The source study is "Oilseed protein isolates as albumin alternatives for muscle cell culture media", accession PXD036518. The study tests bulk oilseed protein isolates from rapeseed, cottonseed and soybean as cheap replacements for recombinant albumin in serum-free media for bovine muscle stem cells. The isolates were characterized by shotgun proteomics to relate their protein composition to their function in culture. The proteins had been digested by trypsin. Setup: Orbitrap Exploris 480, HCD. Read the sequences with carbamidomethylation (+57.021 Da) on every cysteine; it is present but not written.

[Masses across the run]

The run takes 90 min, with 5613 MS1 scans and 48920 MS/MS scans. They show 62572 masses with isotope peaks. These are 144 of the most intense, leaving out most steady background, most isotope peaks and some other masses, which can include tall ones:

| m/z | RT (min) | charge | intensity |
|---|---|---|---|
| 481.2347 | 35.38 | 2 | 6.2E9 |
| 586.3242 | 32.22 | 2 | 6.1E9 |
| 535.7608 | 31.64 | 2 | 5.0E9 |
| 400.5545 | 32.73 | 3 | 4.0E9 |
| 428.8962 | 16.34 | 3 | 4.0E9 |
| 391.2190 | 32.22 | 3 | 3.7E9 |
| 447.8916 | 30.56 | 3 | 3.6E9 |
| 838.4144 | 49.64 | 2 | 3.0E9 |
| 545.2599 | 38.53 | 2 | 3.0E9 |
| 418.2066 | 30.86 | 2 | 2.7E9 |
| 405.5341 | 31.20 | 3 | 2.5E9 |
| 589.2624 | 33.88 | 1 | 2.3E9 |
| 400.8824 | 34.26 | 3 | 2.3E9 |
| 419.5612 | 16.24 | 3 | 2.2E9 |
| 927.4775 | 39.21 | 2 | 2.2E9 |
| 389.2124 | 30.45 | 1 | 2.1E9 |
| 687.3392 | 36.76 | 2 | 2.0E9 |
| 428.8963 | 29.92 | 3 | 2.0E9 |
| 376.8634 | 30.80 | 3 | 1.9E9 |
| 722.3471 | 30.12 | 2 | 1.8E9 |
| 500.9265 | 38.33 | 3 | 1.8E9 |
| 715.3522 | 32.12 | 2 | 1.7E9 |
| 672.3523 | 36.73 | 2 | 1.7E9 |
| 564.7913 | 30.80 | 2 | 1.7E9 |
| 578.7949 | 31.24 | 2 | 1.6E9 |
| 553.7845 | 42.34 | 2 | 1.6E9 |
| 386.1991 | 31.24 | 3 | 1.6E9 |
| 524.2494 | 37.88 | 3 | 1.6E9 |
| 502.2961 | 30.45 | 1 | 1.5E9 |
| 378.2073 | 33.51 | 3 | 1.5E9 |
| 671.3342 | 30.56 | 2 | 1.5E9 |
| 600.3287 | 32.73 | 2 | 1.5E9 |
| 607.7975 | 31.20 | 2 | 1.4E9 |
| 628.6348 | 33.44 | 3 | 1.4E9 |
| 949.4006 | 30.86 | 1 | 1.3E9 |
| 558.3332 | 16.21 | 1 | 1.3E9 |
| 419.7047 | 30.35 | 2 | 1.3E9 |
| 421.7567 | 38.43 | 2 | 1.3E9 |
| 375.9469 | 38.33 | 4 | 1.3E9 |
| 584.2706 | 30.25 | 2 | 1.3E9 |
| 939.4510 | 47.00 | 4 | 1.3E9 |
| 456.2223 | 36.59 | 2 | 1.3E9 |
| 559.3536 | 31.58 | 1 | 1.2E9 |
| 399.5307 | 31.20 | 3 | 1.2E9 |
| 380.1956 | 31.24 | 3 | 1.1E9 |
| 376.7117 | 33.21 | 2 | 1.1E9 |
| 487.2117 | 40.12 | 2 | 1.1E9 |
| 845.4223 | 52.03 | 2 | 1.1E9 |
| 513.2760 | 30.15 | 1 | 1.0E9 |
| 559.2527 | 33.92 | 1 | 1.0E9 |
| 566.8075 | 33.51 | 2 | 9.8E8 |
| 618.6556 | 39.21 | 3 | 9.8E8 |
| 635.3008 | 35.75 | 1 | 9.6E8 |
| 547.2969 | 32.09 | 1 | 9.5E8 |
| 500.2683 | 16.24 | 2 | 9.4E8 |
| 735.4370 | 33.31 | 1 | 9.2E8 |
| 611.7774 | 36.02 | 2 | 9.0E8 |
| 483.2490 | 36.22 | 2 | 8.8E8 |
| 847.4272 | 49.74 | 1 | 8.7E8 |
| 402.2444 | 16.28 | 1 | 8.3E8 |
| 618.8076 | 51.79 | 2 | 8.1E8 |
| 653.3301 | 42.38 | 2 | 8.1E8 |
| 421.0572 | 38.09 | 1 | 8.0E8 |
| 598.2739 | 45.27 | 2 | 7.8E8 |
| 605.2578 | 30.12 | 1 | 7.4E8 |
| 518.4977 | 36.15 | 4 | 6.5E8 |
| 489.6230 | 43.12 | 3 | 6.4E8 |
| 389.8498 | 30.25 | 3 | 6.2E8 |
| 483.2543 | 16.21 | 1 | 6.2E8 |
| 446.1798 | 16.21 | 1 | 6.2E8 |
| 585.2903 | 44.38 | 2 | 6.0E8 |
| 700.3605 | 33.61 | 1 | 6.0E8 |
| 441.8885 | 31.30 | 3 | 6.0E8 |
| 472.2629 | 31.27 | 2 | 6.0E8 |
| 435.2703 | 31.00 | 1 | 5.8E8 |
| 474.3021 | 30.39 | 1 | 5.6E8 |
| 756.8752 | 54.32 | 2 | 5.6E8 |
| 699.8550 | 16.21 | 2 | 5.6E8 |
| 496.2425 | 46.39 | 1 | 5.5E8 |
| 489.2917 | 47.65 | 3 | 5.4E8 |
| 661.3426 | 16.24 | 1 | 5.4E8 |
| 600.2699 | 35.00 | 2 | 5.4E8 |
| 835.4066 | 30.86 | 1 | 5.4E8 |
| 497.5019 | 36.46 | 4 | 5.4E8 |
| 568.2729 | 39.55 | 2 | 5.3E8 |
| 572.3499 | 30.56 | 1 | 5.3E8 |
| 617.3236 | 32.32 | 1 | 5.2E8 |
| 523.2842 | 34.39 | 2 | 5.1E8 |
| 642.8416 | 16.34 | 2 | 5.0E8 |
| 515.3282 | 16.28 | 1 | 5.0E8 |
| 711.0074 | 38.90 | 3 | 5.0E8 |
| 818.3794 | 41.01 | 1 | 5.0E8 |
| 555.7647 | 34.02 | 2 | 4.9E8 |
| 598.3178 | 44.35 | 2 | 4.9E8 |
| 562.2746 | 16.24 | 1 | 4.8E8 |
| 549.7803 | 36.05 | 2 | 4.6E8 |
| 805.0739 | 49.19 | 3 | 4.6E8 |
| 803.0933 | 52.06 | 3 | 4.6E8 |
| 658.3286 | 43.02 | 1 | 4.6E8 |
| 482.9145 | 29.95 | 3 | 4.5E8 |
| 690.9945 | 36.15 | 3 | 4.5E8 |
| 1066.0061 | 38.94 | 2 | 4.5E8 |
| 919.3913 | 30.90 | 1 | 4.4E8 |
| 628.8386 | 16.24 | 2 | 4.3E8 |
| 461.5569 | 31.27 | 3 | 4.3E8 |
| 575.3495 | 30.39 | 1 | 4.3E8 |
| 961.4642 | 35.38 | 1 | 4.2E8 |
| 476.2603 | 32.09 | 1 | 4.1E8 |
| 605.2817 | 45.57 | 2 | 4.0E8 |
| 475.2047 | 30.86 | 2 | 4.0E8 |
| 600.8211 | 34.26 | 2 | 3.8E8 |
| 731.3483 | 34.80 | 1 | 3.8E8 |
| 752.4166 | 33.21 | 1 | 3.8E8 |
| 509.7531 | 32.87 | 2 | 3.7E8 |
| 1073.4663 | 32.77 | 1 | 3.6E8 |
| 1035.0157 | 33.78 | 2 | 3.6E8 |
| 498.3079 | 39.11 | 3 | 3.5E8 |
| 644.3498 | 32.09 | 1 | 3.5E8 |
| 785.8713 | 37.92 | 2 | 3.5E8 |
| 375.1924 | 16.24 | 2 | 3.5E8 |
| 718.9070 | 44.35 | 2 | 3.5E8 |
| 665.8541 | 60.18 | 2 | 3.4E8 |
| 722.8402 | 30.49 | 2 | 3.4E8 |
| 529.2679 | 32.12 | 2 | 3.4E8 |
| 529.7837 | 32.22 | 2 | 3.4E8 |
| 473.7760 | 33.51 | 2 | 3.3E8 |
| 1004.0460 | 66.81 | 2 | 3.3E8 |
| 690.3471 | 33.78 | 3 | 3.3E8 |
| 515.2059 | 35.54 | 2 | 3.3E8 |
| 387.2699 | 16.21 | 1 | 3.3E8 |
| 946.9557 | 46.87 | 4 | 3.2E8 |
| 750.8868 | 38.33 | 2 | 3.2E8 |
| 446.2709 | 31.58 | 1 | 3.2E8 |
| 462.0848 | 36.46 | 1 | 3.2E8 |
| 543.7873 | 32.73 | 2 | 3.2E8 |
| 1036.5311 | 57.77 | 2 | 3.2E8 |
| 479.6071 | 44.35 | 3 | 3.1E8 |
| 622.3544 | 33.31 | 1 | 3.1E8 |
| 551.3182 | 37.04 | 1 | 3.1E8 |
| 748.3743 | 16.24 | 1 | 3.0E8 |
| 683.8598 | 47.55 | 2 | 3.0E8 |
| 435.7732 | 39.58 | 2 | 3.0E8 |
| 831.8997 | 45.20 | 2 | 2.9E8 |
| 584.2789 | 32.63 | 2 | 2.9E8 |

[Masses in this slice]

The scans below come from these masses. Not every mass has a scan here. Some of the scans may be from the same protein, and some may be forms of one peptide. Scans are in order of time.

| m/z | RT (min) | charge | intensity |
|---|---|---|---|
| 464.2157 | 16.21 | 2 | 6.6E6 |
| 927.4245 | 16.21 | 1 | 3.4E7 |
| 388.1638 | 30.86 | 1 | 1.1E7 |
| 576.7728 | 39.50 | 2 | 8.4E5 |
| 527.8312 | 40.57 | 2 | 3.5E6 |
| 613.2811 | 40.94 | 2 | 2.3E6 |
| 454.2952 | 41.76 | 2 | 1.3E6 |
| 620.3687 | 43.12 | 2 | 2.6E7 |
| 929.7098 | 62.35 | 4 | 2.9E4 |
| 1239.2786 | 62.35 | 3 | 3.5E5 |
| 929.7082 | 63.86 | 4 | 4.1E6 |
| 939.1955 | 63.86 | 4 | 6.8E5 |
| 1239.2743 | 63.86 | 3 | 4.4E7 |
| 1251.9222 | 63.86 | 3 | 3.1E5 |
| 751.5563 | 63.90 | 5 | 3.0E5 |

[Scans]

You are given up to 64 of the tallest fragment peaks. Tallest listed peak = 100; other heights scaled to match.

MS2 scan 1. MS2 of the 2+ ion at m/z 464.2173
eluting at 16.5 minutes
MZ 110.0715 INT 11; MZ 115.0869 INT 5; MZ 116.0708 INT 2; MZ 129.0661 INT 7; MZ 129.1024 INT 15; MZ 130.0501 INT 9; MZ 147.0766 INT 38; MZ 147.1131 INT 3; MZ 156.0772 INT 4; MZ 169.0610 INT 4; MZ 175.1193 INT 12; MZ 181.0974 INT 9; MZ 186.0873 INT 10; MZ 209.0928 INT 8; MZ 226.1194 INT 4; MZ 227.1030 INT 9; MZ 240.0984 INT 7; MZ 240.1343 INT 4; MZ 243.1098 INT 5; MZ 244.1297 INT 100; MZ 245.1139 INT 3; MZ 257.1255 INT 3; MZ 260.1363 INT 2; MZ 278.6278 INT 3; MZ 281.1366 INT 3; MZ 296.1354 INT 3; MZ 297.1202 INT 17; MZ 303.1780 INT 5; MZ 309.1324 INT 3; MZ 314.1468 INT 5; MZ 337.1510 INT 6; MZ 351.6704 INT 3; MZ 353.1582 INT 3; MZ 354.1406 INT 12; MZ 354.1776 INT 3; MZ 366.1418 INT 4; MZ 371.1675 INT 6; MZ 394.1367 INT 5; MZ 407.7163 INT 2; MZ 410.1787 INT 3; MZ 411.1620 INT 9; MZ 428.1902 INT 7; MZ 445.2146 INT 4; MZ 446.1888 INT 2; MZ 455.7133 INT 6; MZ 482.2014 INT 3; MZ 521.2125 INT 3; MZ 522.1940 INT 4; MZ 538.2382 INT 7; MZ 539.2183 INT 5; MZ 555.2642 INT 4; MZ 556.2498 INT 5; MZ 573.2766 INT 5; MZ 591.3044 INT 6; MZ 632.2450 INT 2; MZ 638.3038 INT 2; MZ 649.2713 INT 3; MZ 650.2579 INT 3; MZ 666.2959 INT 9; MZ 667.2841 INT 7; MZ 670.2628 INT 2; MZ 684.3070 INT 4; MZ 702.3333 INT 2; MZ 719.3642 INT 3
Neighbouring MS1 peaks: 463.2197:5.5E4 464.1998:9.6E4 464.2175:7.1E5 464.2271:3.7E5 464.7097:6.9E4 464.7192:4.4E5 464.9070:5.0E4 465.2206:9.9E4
Top candidate: QGQGGQQPQ (99%)
From: Cruciferin CRU4 (CRU4, P33522)
Peak assignments:
244.13 y2
147.08 y1
297.12 b3-NH3
354.14 b4-NH3
186.09 b2
227.10 y2-NH3
666.30 b7-H2O
411.16 b5-NH3
130.05 y1-NH3
538.24 b6-H2O
129.07 y1-H2O
428.19 b5
667.28 b7-NH3
371.17 b4
539.22 b6-NH3
314.15 b3
243.11 int(GQG)
556.25 b6
684.31 b7
226.12 y2-H2O
169.06 b2-NH3
257.13 int(QQ)
410.18 b5-H2O
296.14 b3-H2O
353.16 b4-H2O
354.18 y3-H2O

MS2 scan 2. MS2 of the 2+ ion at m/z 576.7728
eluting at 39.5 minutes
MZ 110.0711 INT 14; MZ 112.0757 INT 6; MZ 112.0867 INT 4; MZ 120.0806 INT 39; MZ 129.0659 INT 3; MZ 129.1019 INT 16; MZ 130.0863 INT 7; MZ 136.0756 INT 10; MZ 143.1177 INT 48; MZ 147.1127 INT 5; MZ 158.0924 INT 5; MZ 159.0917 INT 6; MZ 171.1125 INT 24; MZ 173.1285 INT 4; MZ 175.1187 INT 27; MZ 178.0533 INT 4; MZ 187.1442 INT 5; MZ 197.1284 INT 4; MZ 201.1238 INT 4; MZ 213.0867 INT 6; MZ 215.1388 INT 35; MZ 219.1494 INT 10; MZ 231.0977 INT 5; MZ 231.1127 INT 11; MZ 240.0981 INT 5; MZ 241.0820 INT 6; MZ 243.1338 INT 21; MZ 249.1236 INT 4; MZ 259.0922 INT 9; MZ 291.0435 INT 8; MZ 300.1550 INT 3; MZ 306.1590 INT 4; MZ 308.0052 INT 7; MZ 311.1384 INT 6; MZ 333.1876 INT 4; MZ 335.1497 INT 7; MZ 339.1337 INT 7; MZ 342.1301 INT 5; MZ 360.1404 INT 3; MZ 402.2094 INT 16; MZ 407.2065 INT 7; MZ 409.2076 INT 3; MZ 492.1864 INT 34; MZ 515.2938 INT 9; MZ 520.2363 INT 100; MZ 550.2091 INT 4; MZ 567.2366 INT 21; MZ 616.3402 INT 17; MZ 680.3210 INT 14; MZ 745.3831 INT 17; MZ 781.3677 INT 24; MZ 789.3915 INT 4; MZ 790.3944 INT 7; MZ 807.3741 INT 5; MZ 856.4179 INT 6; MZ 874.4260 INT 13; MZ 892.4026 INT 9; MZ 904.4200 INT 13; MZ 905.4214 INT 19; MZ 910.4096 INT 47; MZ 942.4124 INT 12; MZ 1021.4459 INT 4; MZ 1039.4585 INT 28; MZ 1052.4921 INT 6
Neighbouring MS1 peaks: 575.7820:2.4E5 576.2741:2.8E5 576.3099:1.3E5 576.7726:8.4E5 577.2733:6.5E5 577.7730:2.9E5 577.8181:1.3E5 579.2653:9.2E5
Top candidate: LEETLCTMR (99%)
From: Cruciferin CRU4 (CRU4, P33522)
Peak assignments:
910.41 y7
215.14 a2
1039.46 y8
175.12 y1
781.37 y6
243.13 b2
567.24 y4
680.32 y5
892.40 y7-H2O
259.09 int(EE)
407.21 y3
241.08 int(EE-H2O)
213.09 int(ET-H2O)
231.10 int(ET)
342.13 int(EET-H2O)
158.09 y1-NH3
306.16 y2
1021.45 y8-H2O
112.09 imm. R-NH3
550.21 y4-NH3
360.14 int(EET)

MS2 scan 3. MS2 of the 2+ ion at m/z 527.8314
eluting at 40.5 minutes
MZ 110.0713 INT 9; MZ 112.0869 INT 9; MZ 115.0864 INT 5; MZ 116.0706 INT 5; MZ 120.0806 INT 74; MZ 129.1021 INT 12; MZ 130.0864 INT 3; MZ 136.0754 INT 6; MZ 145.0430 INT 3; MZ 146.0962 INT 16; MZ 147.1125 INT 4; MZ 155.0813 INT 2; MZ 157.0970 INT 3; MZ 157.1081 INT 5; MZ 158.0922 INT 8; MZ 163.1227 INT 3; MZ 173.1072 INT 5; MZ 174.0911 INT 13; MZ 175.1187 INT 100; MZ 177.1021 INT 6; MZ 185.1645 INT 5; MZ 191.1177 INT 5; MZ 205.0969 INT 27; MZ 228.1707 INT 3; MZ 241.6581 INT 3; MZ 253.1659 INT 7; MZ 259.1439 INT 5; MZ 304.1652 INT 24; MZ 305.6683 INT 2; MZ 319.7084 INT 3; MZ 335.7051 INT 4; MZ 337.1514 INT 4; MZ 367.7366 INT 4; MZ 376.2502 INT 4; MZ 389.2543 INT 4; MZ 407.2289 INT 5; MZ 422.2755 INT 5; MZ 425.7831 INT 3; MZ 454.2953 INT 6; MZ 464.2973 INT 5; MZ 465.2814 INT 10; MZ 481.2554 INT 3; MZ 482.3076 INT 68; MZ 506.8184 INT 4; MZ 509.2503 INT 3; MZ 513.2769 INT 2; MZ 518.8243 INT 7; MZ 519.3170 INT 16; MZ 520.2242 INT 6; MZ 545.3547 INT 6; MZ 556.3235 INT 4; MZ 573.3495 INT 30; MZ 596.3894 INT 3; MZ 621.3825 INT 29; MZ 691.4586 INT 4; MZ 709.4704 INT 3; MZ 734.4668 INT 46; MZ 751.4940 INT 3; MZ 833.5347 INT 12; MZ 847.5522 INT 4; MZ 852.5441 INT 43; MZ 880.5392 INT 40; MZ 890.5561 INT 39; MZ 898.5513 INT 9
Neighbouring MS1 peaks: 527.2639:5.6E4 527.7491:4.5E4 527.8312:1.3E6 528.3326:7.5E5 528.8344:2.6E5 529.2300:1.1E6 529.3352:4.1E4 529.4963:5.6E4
Top candidate: FGVIRPPLR (99%)
From: Cruciferin CRU4 (CRU4, P33522)
Peak assignments:
175.12 y1
120.08 imm. F
482.31 y4
734.47 y6-NH3
852.54 a8
880.54 b8
890.56 y8-NH3
573.35 b5
621.38 y5-NH3
205.10 b2
304.17 b3
519.32 prec-NH3(2+)
833.53 y7-NH3
129.10 int(GV-CO)
465.28 y4-NH3
112.09 imm. R-NH3
158.09 y1-NH3
518.82 prec-H2O(2+)
177.10 a2
545.35 a5
454.30 y8(2+)
464.30 y4-H2O
157.11 y1-H2O
556.32 b5-NH3
367.74 y6-NH3(2+)
335.71 b6(2+)
376.25 y6(2+)
319.71 y5(2+)
425.78 y7(2+)
751.49 y6
241.66 y4(2+)
157.10 int(GV)

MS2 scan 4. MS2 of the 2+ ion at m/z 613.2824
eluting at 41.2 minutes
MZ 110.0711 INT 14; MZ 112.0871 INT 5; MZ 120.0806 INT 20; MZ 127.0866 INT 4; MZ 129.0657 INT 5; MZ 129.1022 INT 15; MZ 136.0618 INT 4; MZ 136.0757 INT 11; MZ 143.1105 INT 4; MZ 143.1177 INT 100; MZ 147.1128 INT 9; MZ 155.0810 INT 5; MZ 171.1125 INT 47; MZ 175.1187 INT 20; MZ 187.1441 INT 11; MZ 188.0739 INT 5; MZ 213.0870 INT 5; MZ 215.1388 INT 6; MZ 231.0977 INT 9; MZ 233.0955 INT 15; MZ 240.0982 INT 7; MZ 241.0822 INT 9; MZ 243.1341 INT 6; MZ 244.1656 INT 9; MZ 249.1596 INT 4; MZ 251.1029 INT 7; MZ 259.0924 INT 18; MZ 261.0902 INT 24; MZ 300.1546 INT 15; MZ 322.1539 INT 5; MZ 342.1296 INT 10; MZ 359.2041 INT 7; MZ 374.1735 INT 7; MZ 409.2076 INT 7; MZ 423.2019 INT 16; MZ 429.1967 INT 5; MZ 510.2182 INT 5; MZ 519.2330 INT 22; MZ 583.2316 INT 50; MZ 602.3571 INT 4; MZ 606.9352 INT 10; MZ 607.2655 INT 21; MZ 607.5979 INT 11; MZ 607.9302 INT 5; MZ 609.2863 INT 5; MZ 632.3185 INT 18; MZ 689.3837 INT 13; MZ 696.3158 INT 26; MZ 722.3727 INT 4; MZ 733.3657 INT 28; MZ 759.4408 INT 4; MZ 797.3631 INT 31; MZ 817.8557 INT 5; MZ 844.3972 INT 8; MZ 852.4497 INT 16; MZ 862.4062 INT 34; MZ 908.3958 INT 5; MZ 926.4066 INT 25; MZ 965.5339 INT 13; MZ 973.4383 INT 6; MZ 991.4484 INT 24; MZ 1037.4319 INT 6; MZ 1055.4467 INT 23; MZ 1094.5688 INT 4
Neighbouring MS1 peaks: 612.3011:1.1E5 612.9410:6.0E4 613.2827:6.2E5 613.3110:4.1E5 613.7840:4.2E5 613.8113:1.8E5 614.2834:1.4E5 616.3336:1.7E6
Top candidate: GLEETLCTM[Oxidation]R (99%)
From: Cruciferin CRU4 (CRU4, P33522)
Peak assignments:
143.12 a2
583.23 y4
171.11 b2
862.41 y7-CH4SO
797.36 y6
733.37 y6-CH4SO
696.32 y5
926.41 y7
991.45 y8-CH4SO
1055.45 y8
519.23 y4-CH4SO
175.12 y1
632.32 y5-CH4SO
259.09 int(EE)
423.20 y3
300.15 b3
187.14 int(TL-CO)
231.10 int(ET)
241.08 int(EE-H2O)
359.20 y3-CH4SO
243.13 int(LE)
215.14 int(TL)
1037.43 y8-H2O
908.40 y7-H2O
112.09 imm. R-NH3
429.20 b4
213.09 int(ET-H2O)
322.15 y2

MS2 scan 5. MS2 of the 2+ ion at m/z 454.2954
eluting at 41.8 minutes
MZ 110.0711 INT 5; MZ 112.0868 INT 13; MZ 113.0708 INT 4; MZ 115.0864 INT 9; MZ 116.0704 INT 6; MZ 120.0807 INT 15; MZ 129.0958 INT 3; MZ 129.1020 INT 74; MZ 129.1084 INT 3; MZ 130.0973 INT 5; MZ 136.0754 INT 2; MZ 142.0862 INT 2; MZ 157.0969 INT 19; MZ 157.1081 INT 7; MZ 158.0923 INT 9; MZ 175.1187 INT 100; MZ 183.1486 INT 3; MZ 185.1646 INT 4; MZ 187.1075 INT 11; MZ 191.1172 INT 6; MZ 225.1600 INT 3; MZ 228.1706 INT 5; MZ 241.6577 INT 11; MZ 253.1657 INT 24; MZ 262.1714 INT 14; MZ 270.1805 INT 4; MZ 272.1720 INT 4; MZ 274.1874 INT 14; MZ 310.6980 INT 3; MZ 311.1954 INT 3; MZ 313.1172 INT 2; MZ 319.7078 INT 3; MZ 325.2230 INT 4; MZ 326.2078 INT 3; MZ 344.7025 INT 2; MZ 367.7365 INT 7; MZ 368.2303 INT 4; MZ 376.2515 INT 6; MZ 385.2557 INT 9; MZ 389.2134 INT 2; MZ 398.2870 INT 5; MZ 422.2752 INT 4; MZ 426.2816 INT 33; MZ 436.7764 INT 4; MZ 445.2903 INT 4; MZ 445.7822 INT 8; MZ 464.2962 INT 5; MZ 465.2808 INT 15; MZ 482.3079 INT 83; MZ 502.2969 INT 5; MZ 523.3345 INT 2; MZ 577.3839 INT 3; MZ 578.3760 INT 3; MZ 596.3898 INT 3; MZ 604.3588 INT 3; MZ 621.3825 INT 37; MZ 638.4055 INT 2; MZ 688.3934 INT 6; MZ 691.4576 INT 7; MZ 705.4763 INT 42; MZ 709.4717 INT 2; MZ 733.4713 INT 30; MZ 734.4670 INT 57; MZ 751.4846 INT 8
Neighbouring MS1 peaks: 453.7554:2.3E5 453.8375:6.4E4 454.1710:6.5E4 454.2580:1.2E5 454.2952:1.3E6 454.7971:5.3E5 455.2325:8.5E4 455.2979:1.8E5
Relative to scan 3, the neutral mass is about 147.07 Da lighter. The peaks in common include that scan's y1, y4, y4(2+), y5(2+) and y6(2+). Shifted by that mass, divided by the ion's charge: that scan's b3 to 157.10 (b2 here), b5 to 426.28 (b4 here), b6(2+) to 262.17 (b5(2+) here), b8 to 733.47 (b7 here).
Top candidate: GVIRPPLR (99%)
From: Cruciferin CRU4 (CRU4, P33522)
Peak assignments:
175.12 y1
482.31 y4
129.10 a2
734.47 y6-NH3
705.48 a7
621.38 y5-NH3
426.28 b4
733.47 b7
253.17 b5-H2O(2+)
157.10 b2
465.28 y4-NH3
262.17 b5(2+)
112.09 imm. R-NH3
241.66 y4(2+)
385.26 y3
158.09 y1-NH3
445.78 prec-NH3(2+)
367.74 y6-NH3(2+)
157.11 y1-H2O
376.25 y6(2+)
398.29 a4
464.30 y4-H2O
368.23 y3-NH3
270.18 b3
445.29 prec-H2O(2+)
310.70 b6(2+)
311.20 y5-NH3(2+)
319.71 y5(2+)
638.41 y5
523.33 b5

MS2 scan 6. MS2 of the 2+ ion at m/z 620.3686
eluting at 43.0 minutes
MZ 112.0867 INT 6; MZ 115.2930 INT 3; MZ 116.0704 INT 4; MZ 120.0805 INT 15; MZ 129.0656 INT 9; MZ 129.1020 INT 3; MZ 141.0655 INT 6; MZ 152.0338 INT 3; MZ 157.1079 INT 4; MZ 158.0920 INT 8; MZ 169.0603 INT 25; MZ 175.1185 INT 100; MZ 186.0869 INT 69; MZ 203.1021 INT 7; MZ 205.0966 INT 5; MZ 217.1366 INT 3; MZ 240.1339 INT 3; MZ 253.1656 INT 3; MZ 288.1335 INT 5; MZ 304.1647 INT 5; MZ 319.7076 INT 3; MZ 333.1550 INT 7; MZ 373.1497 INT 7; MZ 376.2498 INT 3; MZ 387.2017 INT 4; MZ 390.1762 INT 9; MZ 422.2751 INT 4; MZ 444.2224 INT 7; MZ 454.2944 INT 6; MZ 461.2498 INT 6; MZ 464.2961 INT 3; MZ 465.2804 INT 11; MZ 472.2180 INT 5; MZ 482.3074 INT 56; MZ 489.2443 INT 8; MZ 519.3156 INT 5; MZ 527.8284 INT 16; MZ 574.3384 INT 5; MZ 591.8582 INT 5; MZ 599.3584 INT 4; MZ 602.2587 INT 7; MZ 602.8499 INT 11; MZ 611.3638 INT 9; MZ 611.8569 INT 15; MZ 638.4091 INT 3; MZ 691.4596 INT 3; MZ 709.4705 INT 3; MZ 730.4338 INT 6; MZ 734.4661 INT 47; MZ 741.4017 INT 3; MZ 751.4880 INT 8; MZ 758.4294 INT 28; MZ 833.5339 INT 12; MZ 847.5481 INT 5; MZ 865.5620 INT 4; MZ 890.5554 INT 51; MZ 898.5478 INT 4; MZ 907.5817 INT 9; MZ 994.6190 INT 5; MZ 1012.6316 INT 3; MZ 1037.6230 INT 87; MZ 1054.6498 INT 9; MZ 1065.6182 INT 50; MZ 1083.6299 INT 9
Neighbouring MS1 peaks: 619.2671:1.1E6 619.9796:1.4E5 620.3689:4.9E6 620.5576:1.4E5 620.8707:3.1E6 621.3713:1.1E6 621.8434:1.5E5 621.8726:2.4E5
Relative to scan 3, this peptide measures about 185.07 Da heavier. Recurring here: that scan's y1, y4, y5(2+), y6, y6(2+) and y8(2+). Moved by the same mass: that scan's b2 to 390.18 (b4 here), b3 to 489.24 (b5 here), b5 to 758.43 (b7 here), b8 to 1065.62 (b10 here).
Top candidate: GQFGVIRPPLR (99%)
From: Cruciferin CRU4 (CRU4, P33522)
Peak assignments:
175.12 y1
1037.62 y9-NH3
186.09 b2
482.31 y4
890.56 y8-NH3
1065.62 b10
734.47 y6-NH3
758.43 b7
169.06 b2-NH3
527.83 y9(2+)
611.86 prec-NH3(2+)
120.08 imm. F
833.53 y7-NH3
465.28 y4-NH3
907.58 y8
1054.65 y9
390.18 b4
611.36 prec-H2O(2+)
158.09 a2
489.24 b5
751.49 y6
333.16 b3
373.15 b4-NH3
112.09 imm. R-NH3
461.25 a5
454.29 y8(2+)
730.43 a7
519.32 y9-NH3(2+)
304.16 int(FGV)
205.10 int(FG)
591.86 y10(2+)
472.22 b5-NH3
157.11 y1-H2O
638.41 y5
319.71 y5(2+)
741.40 b7-NH3
464.30 y4-H2O
376.25 y6(2+)

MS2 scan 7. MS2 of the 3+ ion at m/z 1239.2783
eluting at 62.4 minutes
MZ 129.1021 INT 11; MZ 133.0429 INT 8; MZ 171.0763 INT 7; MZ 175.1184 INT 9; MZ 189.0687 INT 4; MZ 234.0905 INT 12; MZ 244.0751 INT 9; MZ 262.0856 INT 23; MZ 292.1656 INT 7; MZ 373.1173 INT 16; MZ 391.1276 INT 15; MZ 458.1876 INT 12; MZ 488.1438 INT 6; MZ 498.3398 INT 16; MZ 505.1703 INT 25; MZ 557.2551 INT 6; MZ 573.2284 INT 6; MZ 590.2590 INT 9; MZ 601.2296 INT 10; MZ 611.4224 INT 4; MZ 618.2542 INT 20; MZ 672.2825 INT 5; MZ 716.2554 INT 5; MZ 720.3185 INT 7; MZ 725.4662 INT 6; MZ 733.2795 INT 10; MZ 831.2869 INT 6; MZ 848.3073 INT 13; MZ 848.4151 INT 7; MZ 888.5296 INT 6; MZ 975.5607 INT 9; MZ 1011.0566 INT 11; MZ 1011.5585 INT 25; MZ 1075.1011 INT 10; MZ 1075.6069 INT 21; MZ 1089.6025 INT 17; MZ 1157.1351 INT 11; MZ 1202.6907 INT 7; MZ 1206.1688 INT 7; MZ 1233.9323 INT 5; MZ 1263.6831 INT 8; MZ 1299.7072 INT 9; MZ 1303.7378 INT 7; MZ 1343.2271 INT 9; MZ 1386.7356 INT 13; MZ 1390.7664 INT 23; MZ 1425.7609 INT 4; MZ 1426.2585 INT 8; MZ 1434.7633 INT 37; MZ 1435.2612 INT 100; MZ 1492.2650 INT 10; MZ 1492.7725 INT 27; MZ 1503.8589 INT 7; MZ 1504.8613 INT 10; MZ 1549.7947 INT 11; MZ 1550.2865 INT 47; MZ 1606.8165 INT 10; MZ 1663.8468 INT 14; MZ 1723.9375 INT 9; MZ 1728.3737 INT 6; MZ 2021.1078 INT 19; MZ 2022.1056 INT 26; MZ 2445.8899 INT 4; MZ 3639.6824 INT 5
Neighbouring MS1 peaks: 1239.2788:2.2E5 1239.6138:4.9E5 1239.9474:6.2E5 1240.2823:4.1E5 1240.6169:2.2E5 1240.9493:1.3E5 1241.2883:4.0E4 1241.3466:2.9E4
Top candidate: CTENLDDPSSADVYKPSLGYISTLNSYNLPILR (99%)
From: Cruciferin CRU4 (CRU4, P33522)
Peak assignments:
1435.26 y26(2+) 13C
1434.76 y26(2+)
1492.77 y27(2+) 13C
2022.11 y18 13C
505.17 b4
1011.56 y18(2+) 13C
1390.77 y12
262.09 b2
1075.61 y19(2+) 13C
618.25 b5
2021.11 y18
1089.60 y9
498.34 y4
373.12 b3-H2O
391.13 b3
848.31 b7
234.09 a2
458.19 int(NLDD)
1549.79 y28(2+)
1011.06 y18(2+)
601.23 b5-NH3
1492.27 y27(2+)
1504.86 y13 13C
1075.10 y19(2+)
733.28 b6
244.08 b2-H2O
975.56 y8
175.12 y1
1723.94 y15
590.26 a5
133.04 a1
1426.26 y26-NH3(2+)
1263.68 y22(2+)
1202.69 y10
1503.86 y13
1303.74 y11
1206.17 y21(2+)
292.17 int(YK)
831.29 b7-NH3
488.14 b4-NH3
557.26 int(PSSADV)
888.53 y7
725.47 y6
716.26 b6-NH3
611.42 y5
1425.76 y26-H2O(2+)

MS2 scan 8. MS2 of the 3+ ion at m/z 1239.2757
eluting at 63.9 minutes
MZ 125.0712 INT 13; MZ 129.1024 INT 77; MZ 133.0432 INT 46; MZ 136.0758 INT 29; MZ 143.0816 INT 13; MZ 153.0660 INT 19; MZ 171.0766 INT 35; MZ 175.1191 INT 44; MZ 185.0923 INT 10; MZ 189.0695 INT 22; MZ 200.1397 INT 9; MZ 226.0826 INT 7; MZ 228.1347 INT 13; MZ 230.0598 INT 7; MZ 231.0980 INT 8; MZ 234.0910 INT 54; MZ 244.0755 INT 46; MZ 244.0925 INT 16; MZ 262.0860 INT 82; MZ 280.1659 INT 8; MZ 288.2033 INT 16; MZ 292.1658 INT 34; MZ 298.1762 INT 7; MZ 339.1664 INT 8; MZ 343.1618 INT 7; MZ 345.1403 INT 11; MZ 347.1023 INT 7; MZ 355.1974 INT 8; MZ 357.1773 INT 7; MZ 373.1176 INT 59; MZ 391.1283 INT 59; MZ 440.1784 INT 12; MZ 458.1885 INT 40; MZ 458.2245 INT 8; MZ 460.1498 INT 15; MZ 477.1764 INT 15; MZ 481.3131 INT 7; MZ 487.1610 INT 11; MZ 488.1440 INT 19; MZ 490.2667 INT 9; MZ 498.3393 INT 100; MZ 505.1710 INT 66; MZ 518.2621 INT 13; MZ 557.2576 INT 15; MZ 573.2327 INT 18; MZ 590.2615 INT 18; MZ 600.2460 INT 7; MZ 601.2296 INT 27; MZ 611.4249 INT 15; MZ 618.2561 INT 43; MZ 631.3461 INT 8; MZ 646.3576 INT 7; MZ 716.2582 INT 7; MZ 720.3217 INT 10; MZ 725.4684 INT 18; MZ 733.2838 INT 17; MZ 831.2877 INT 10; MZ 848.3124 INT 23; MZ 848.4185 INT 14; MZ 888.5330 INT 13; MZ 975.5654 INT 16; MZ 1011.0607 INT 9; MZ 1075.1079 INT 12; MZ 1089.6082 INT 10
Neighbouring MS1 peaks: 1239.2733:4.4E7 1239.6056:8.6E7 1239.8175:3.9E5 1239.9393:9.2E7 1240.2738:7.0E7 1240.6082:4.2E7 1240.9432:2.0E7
Same precursor as scan 7. Recurring here: scan 7's y4, y5, y6, y7, y8, y9, y18(2+) and y19(2+).
Top candidate: CTENLDDPSSADVYKPSLGYISTLNSYNLPILR (99%)
From: Cruciferin CRU4 (CRU4, P33522)
Peak assignments:
498.34 y4
262.09 b2
505.17 b4
373.12 b3-H2O
391.13 b3
234.09 a2
133.04 a1
244.08 b2-H2O
175.12 y1
618.26 b5
458.19 int(NLDD)
292.17 int(YK)
136.08 imm. Y
601.23 b5-NH3
848.31 b7
488.14 b4-NH3
590.26 a5
725.47 y6
733.28 b6
288.20 y2
244.09 int(EN)
975.57 y8
611.42 y5
557.26 int(PSSADV)
477.18 a4
518.26 int(PSLGY)
888.53 y7
228.13 int(NL)
1075.11 y19(2+)
487.16 b4-H2O
345.14 int(TEN)
1089.61 y9
185.09 int(PS)
831.29 b7-NH3
200.14 int(NL-CO)
1011.06 y18(2+)
631.35 int(PSLGYI)
339.17 int(ENL-H2O)
355.20 int(PSLG)
458.22 int(TENL)
231.10 int(TE)
280.17 int(PSL-H2O)
226.08 int(EN-H2O)
600.25 b5-H2O
343.16 int(NLD)
716.26 b6-NH3
481.31 y4-NH3
298.18 int(PSL)
357.18 int(ENL)

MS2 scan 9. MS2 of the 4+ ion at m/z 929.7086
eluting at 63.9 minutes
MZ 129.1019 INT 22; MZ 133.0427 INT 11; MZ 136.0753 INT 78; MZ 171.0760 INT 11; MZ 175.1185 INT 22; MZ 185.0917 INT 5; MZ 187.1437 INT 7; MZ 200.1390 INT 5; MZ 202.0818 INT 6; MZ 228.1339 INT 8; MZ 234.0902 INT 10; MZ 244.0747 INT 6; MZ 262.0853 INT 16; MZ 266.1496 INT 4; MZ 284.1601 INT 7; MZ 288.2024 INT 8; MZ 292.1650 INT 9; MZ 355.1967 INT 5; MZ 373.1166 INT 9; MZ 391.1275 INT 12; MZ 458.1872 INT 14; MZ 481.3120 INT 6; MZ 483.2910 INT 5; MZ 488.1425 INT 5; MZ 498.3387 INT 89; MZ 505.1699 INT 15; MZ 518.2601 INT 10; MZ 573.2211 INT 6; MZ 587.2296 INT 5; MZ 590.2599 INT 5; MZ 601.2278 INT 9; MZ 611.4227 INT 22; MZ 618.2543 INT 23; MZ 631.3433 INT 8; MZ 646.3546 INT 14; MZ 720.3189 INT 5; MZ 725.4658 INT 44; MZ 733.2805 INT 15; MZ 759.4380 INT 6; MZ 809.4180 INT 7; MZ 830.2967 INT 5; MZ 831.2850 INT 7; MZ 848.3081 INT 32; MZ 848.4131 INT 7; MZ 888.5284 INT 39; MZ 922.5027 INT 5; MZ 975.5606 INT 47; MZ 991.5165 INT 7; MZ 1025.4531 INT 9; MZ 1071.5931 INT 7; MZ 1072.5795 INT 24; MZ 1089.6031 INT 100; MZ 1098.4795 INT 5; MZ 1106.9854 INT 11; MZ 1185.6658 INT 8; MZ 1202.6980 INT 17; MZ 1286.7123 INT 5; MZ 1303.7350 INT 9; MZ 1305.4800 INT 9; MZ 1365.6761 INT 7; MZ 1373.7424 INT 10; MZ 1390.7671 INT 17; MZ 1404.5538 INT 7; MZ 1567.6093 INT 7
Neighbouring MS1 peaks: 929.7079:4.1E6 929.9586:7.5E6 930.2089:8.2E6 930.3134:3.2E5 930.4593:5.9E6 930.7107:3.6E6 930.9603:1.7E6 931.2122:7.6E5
The same neutral mass as scan 8, in a different charge state and at about the same time. Shared peaks include that scan's y1, y2, y4, y5, y6, y7, y8 and y9.
Top candidate: CTENLDDPSSADVYKPSLGYISTLNSYNLPILR (99%)
From: Cruciferin CRU4 (CRU4, P33522)
Peak assignments:
1089.60 y9
498.34 y4
136.08 imm. Y
975.56 y8
725.47 y6
888.53 y7
848.31 b7
1072.58 y9-NH3
618.25 b5
611.42 y5
175.12 y1
1390.77 y12
262.09 b2
505.17 b4
733.28 b6
458.19 int(NLDD)
391.13 b3
133.04 a1
1106.99 b20(2+)
234.09 a2
1373.74 y12-NH3
518.26 int(PSLGY)
373.12 b3-H2O
292.17 int(YK)
1025.45 b19(2+)
601.23 b5-NH3
1305.48 b12
1303.74 y11
228.13 int(NL)
288.20 y2
1185.67 y10-NH3
631.34 int(PSLGYI)
831.29 b7-NH3
1404.55 b13
1567.61 b14
1071.59 y9-H2O
244.07 b2-H2O
202.08 int(NS)
481.31 y4-NH3
590.26 a5
488.14 b4-NH3
355.20 int(PSLG)
1286.71 y11-NH3
185.09 int(PS)
1098.48 b20-NH3(2+)
830.30 b7-H2O
200.14 int(NL-CO)

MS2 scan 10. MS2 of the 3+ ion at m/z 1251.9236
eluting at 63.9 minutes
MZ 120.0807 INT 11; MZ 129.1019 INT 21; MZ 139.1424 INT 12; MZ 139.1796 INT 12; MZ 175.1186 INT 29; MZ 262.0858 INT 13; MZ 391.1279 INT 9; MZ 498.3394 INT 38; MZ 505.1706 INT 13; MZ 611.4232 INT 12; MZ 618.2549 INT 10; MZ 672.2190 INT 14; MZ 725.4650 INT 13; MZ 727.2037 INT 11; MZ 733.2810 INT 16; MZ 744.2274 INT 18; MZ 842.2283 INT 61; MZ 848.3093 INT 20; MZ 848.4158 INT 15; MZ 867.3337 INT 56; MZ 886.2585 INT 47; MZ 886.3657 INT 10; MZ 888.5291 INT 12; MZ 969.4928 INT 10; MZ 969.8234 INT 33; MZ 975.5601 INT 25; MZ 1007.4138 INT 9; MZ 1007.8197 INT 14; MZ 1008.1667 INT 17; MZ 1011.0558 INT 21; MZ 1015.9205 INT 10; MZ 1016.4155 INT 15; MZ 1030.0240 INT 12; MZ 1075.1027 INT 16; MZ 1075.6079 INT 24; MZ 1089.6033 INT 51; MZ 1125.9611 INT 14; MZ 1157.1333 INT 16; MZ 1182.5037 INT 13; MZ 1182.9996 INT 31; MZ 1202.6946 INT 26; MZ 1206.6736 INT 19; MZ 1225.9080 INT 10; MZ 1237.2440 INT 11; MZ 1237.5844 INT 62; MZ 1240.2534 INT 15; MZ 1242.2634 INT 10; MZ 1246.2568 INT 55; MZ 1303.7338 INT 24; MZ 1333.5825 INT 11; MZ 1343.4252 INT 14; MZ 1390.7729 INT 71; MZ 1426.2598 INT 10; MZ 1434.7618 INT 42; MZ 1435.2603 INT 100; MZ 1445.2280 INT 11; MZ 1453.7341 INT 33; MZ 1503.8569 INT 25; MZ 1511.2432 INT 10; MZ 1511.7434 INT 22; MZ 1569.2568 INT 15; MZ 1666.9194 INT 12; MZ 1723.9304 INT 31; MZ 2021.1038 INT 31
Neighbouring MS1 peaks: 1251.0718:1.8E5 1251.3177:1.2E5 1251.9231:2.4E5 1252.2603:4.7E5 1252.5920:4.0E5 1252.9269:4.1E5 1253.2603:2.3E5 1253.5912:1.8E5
Against scan 7, this peptide measures about 37.94 Da heavier. Recurring here: that scan's y11, y12, y13, y15, y18, y18(2+), y19(2+) and y26(2+). Moved by the same mass, divided by the ion's charge: scan 7's b7 to 886.26, y27(2+) to 1511.24.
Top candidate: CTENLDDPSSADVYKPSLGYISTLNSYNLPILR with a calcium ion in place of two protons (+37.947 Da); the site is not settled (90%)
From: Cruciferin CRU4 (CRU4, P33522)
Peak assignments:
1435.26 y26(2+) 13C
1390.77 y12
867.33 b15(2+)
1246.26 prec-NH3(3+)
1089.60 y9
886.26 b7
1434.76 y26(2+)
498.34 y4
1183.00 b21(2+) 13C
1723.93 y15
2021.10 y18
175.12 y1
1202.69 y10
1503.86 y13
975.56 y8
1075.61 y19(2+) 13C
1303.73 y11
1511.74 y27(2+) 13C
1011.06 y18(2+)
733.28 b6
1075.10 y19(2+)
1016.42 b18(2+) 13C
1125.96 b20(2+)
1343.43 b12
1182.50 b21(2+)
505.17 b4
725.47 y6
262.09 b2
611.42 y5
888.53 y7
1666.92 y14
1015.92 b18(2+)
618.25 b5
1511.24 y27(2+)
1007.41 b18-NH3(2+)
391.13 b3

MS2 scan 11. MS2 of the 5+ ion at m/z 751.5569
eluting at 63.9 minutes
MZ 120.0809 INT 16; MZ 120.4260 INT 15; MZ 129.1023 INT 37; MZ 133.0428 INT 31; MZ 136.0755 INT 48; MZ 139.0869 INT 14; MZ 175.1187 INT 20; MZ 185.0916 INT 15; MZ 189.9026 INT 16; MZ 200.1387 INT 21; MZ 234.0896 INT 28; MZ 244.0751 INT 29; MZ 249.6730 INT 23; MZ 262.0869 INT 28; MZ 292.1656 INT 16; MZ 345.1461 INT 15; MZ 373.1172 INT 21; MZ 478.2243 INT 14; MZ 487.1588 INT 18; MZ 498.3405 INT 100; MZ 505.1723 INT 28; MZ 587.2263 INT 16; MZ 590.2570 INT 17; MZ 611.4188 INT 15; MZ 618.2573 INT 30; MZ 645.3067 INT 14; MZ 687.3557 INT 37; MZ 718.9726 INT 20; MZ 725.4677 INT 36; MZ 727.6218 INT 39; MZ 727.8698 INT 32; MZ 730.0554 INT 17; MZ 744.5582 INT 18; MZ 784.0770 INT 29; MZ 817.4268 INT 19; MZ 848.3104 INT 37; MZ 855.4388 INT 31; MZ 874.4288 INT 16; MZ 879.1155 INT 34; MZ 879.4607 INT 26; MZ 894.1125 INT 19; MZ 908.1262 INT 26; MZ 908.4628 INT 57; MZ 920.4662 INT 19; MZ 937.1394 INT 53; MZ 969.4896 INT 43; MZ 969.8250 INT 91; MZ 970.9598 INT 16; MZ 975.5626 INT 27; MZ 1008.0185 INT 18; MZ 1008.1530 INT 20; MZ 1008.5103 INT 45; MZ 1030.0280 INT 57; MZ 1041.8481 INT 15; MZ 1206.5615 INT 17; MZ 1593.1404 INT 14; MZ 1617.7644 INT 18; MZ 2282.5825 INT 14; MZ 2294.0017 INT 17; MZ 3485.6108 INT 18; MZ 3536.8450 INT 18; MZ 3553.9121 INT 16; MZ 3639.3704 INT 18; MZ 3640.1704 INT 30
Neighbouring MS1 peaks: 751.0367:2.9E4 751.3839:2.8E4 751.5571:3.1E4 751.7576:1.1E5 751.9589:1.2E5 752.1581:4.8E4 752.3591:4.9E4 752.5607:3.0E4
Top candidate: not identified

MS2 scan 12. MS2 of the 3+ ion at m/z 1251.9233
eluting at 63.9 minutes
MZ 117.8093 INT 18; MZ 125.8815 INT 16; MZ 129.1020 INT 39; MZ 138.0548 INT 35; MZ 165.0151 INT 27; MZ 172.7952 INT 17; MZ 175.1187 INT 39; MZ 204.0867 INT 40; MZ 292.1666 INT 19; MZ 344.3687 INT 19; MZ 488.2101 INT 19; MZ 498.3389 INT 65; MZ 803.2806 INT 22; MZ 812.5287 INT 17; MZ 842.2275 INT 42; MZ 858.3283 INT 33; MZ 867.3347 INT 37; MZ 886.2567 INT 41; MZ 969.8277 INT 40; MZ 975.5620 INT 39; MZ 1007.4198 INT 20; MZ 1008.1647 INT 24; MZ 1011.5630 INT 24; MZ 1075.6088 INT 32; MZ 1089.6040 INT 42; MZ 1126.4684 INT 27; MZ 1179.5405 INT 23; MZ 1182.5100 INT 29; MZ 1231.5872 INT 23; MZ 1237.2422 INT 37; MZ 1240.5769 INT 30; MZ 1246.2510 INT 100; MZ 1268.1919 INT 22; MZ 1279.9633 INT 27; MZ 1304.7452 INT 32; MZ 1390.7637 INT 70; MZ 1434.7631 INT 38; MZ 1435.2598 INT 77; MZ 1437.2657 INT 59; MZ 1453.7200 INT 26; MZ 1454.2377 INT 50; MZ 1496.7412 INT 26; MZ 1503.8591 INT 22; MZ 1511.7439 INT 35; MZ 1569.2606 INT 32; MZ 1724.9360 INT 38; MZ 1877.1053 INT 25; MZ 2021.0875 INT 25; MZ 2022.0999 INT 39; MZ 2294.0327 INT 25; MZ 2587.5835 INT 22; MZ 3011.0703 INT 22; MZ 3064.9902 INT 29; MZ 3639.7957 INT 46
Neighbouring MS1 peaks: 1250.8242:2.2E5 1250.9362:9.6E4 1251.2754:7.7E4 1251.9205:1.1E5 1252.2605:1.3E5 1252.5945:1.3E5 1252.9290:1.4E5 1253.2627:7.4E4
Top candidate: CTENLDDPSSADVYKPSLGYISTLNSYNLPILR with a calcium ion in place of two protons (+37.947 Da) (unlocalised) (40%)
From: Cruciferin CRU4 (CRU4, P33522), if the peptide is right
Peak assignments:
1246.25 prec-NH3(3+)
1435.26 y26(2+) 13C
1390.76 y12
498.34 y4
1089.60 y9
886.26 b7
975.56 y8
175.12 y1
2022.10 y18 13C
1434.76 y26(2+)
867.33 b15(2+)
858.33 b15-H2O(2+)
1182.51 b21(2+)
2021.09 y18
1503.86 y13

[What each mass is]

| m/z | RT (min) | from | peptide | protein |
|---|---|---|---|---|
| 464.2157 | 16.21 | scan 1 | QGQGGQQPQ | CRU4 |
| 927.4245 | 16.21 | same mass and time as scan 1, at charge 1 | QGQGGQQPQ | CRU4 |
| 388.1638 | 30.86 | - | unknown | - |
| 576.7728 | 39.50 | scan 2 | LEETLCTMR | CRU4 |
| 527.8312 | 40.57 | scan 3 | FGVIRPPLR | CRU4 |
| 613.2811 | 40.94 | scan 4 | GLEETLCTM[Oxidation]R | CRU4 |
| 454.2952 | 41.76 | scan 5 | GVIRPPLR | CRU4 |
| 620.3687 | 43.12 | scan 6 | GQFGVIRPPLR | CRU4 |
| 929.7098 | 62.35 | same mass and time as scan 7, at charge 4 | CTENLDDPSSADVYKPSLGYISTLNSYNLPILR | CRU4 |
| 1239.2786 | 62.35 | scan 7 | CTENLDDPSSADVYKPSLGYISTLNSYNLPILR | CRU4 |
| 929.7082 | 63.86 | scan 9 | CTENLDDPSSADVYKPSLGYISTLNSYNLPILR | CRU4 |
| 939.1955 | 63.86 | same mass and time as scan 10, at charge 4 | CTENLDDPSSADVYKPSLGYISTLNSYNLPILR with a calcium ion in place of two protons (+37.947 Da) (unlocalised) | CRU4 |
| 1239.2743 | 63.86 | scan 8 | CTENLDDPSSADVYKPSLGYISTLNSYNLPILR | CRU4 |
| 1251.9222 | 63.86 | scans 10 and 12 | CTENLDDPSSADVYKPSLGYISTLNSYNLPILR plus a calcium ion in place of two protons (+37.947 Da), site not determined | CRU4 |
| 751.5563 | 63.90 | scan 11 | unknown | - |

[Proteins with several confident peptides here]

- Scans 1, 2, 3, 4, 5, 6, 7, 8, 9 and 10: 7 peptides of Cruciferin CRU4 (CRU4, P33522). These scans cover residues 253-272 and 277-319 of its 465 residues. Scan 12 may belong here too.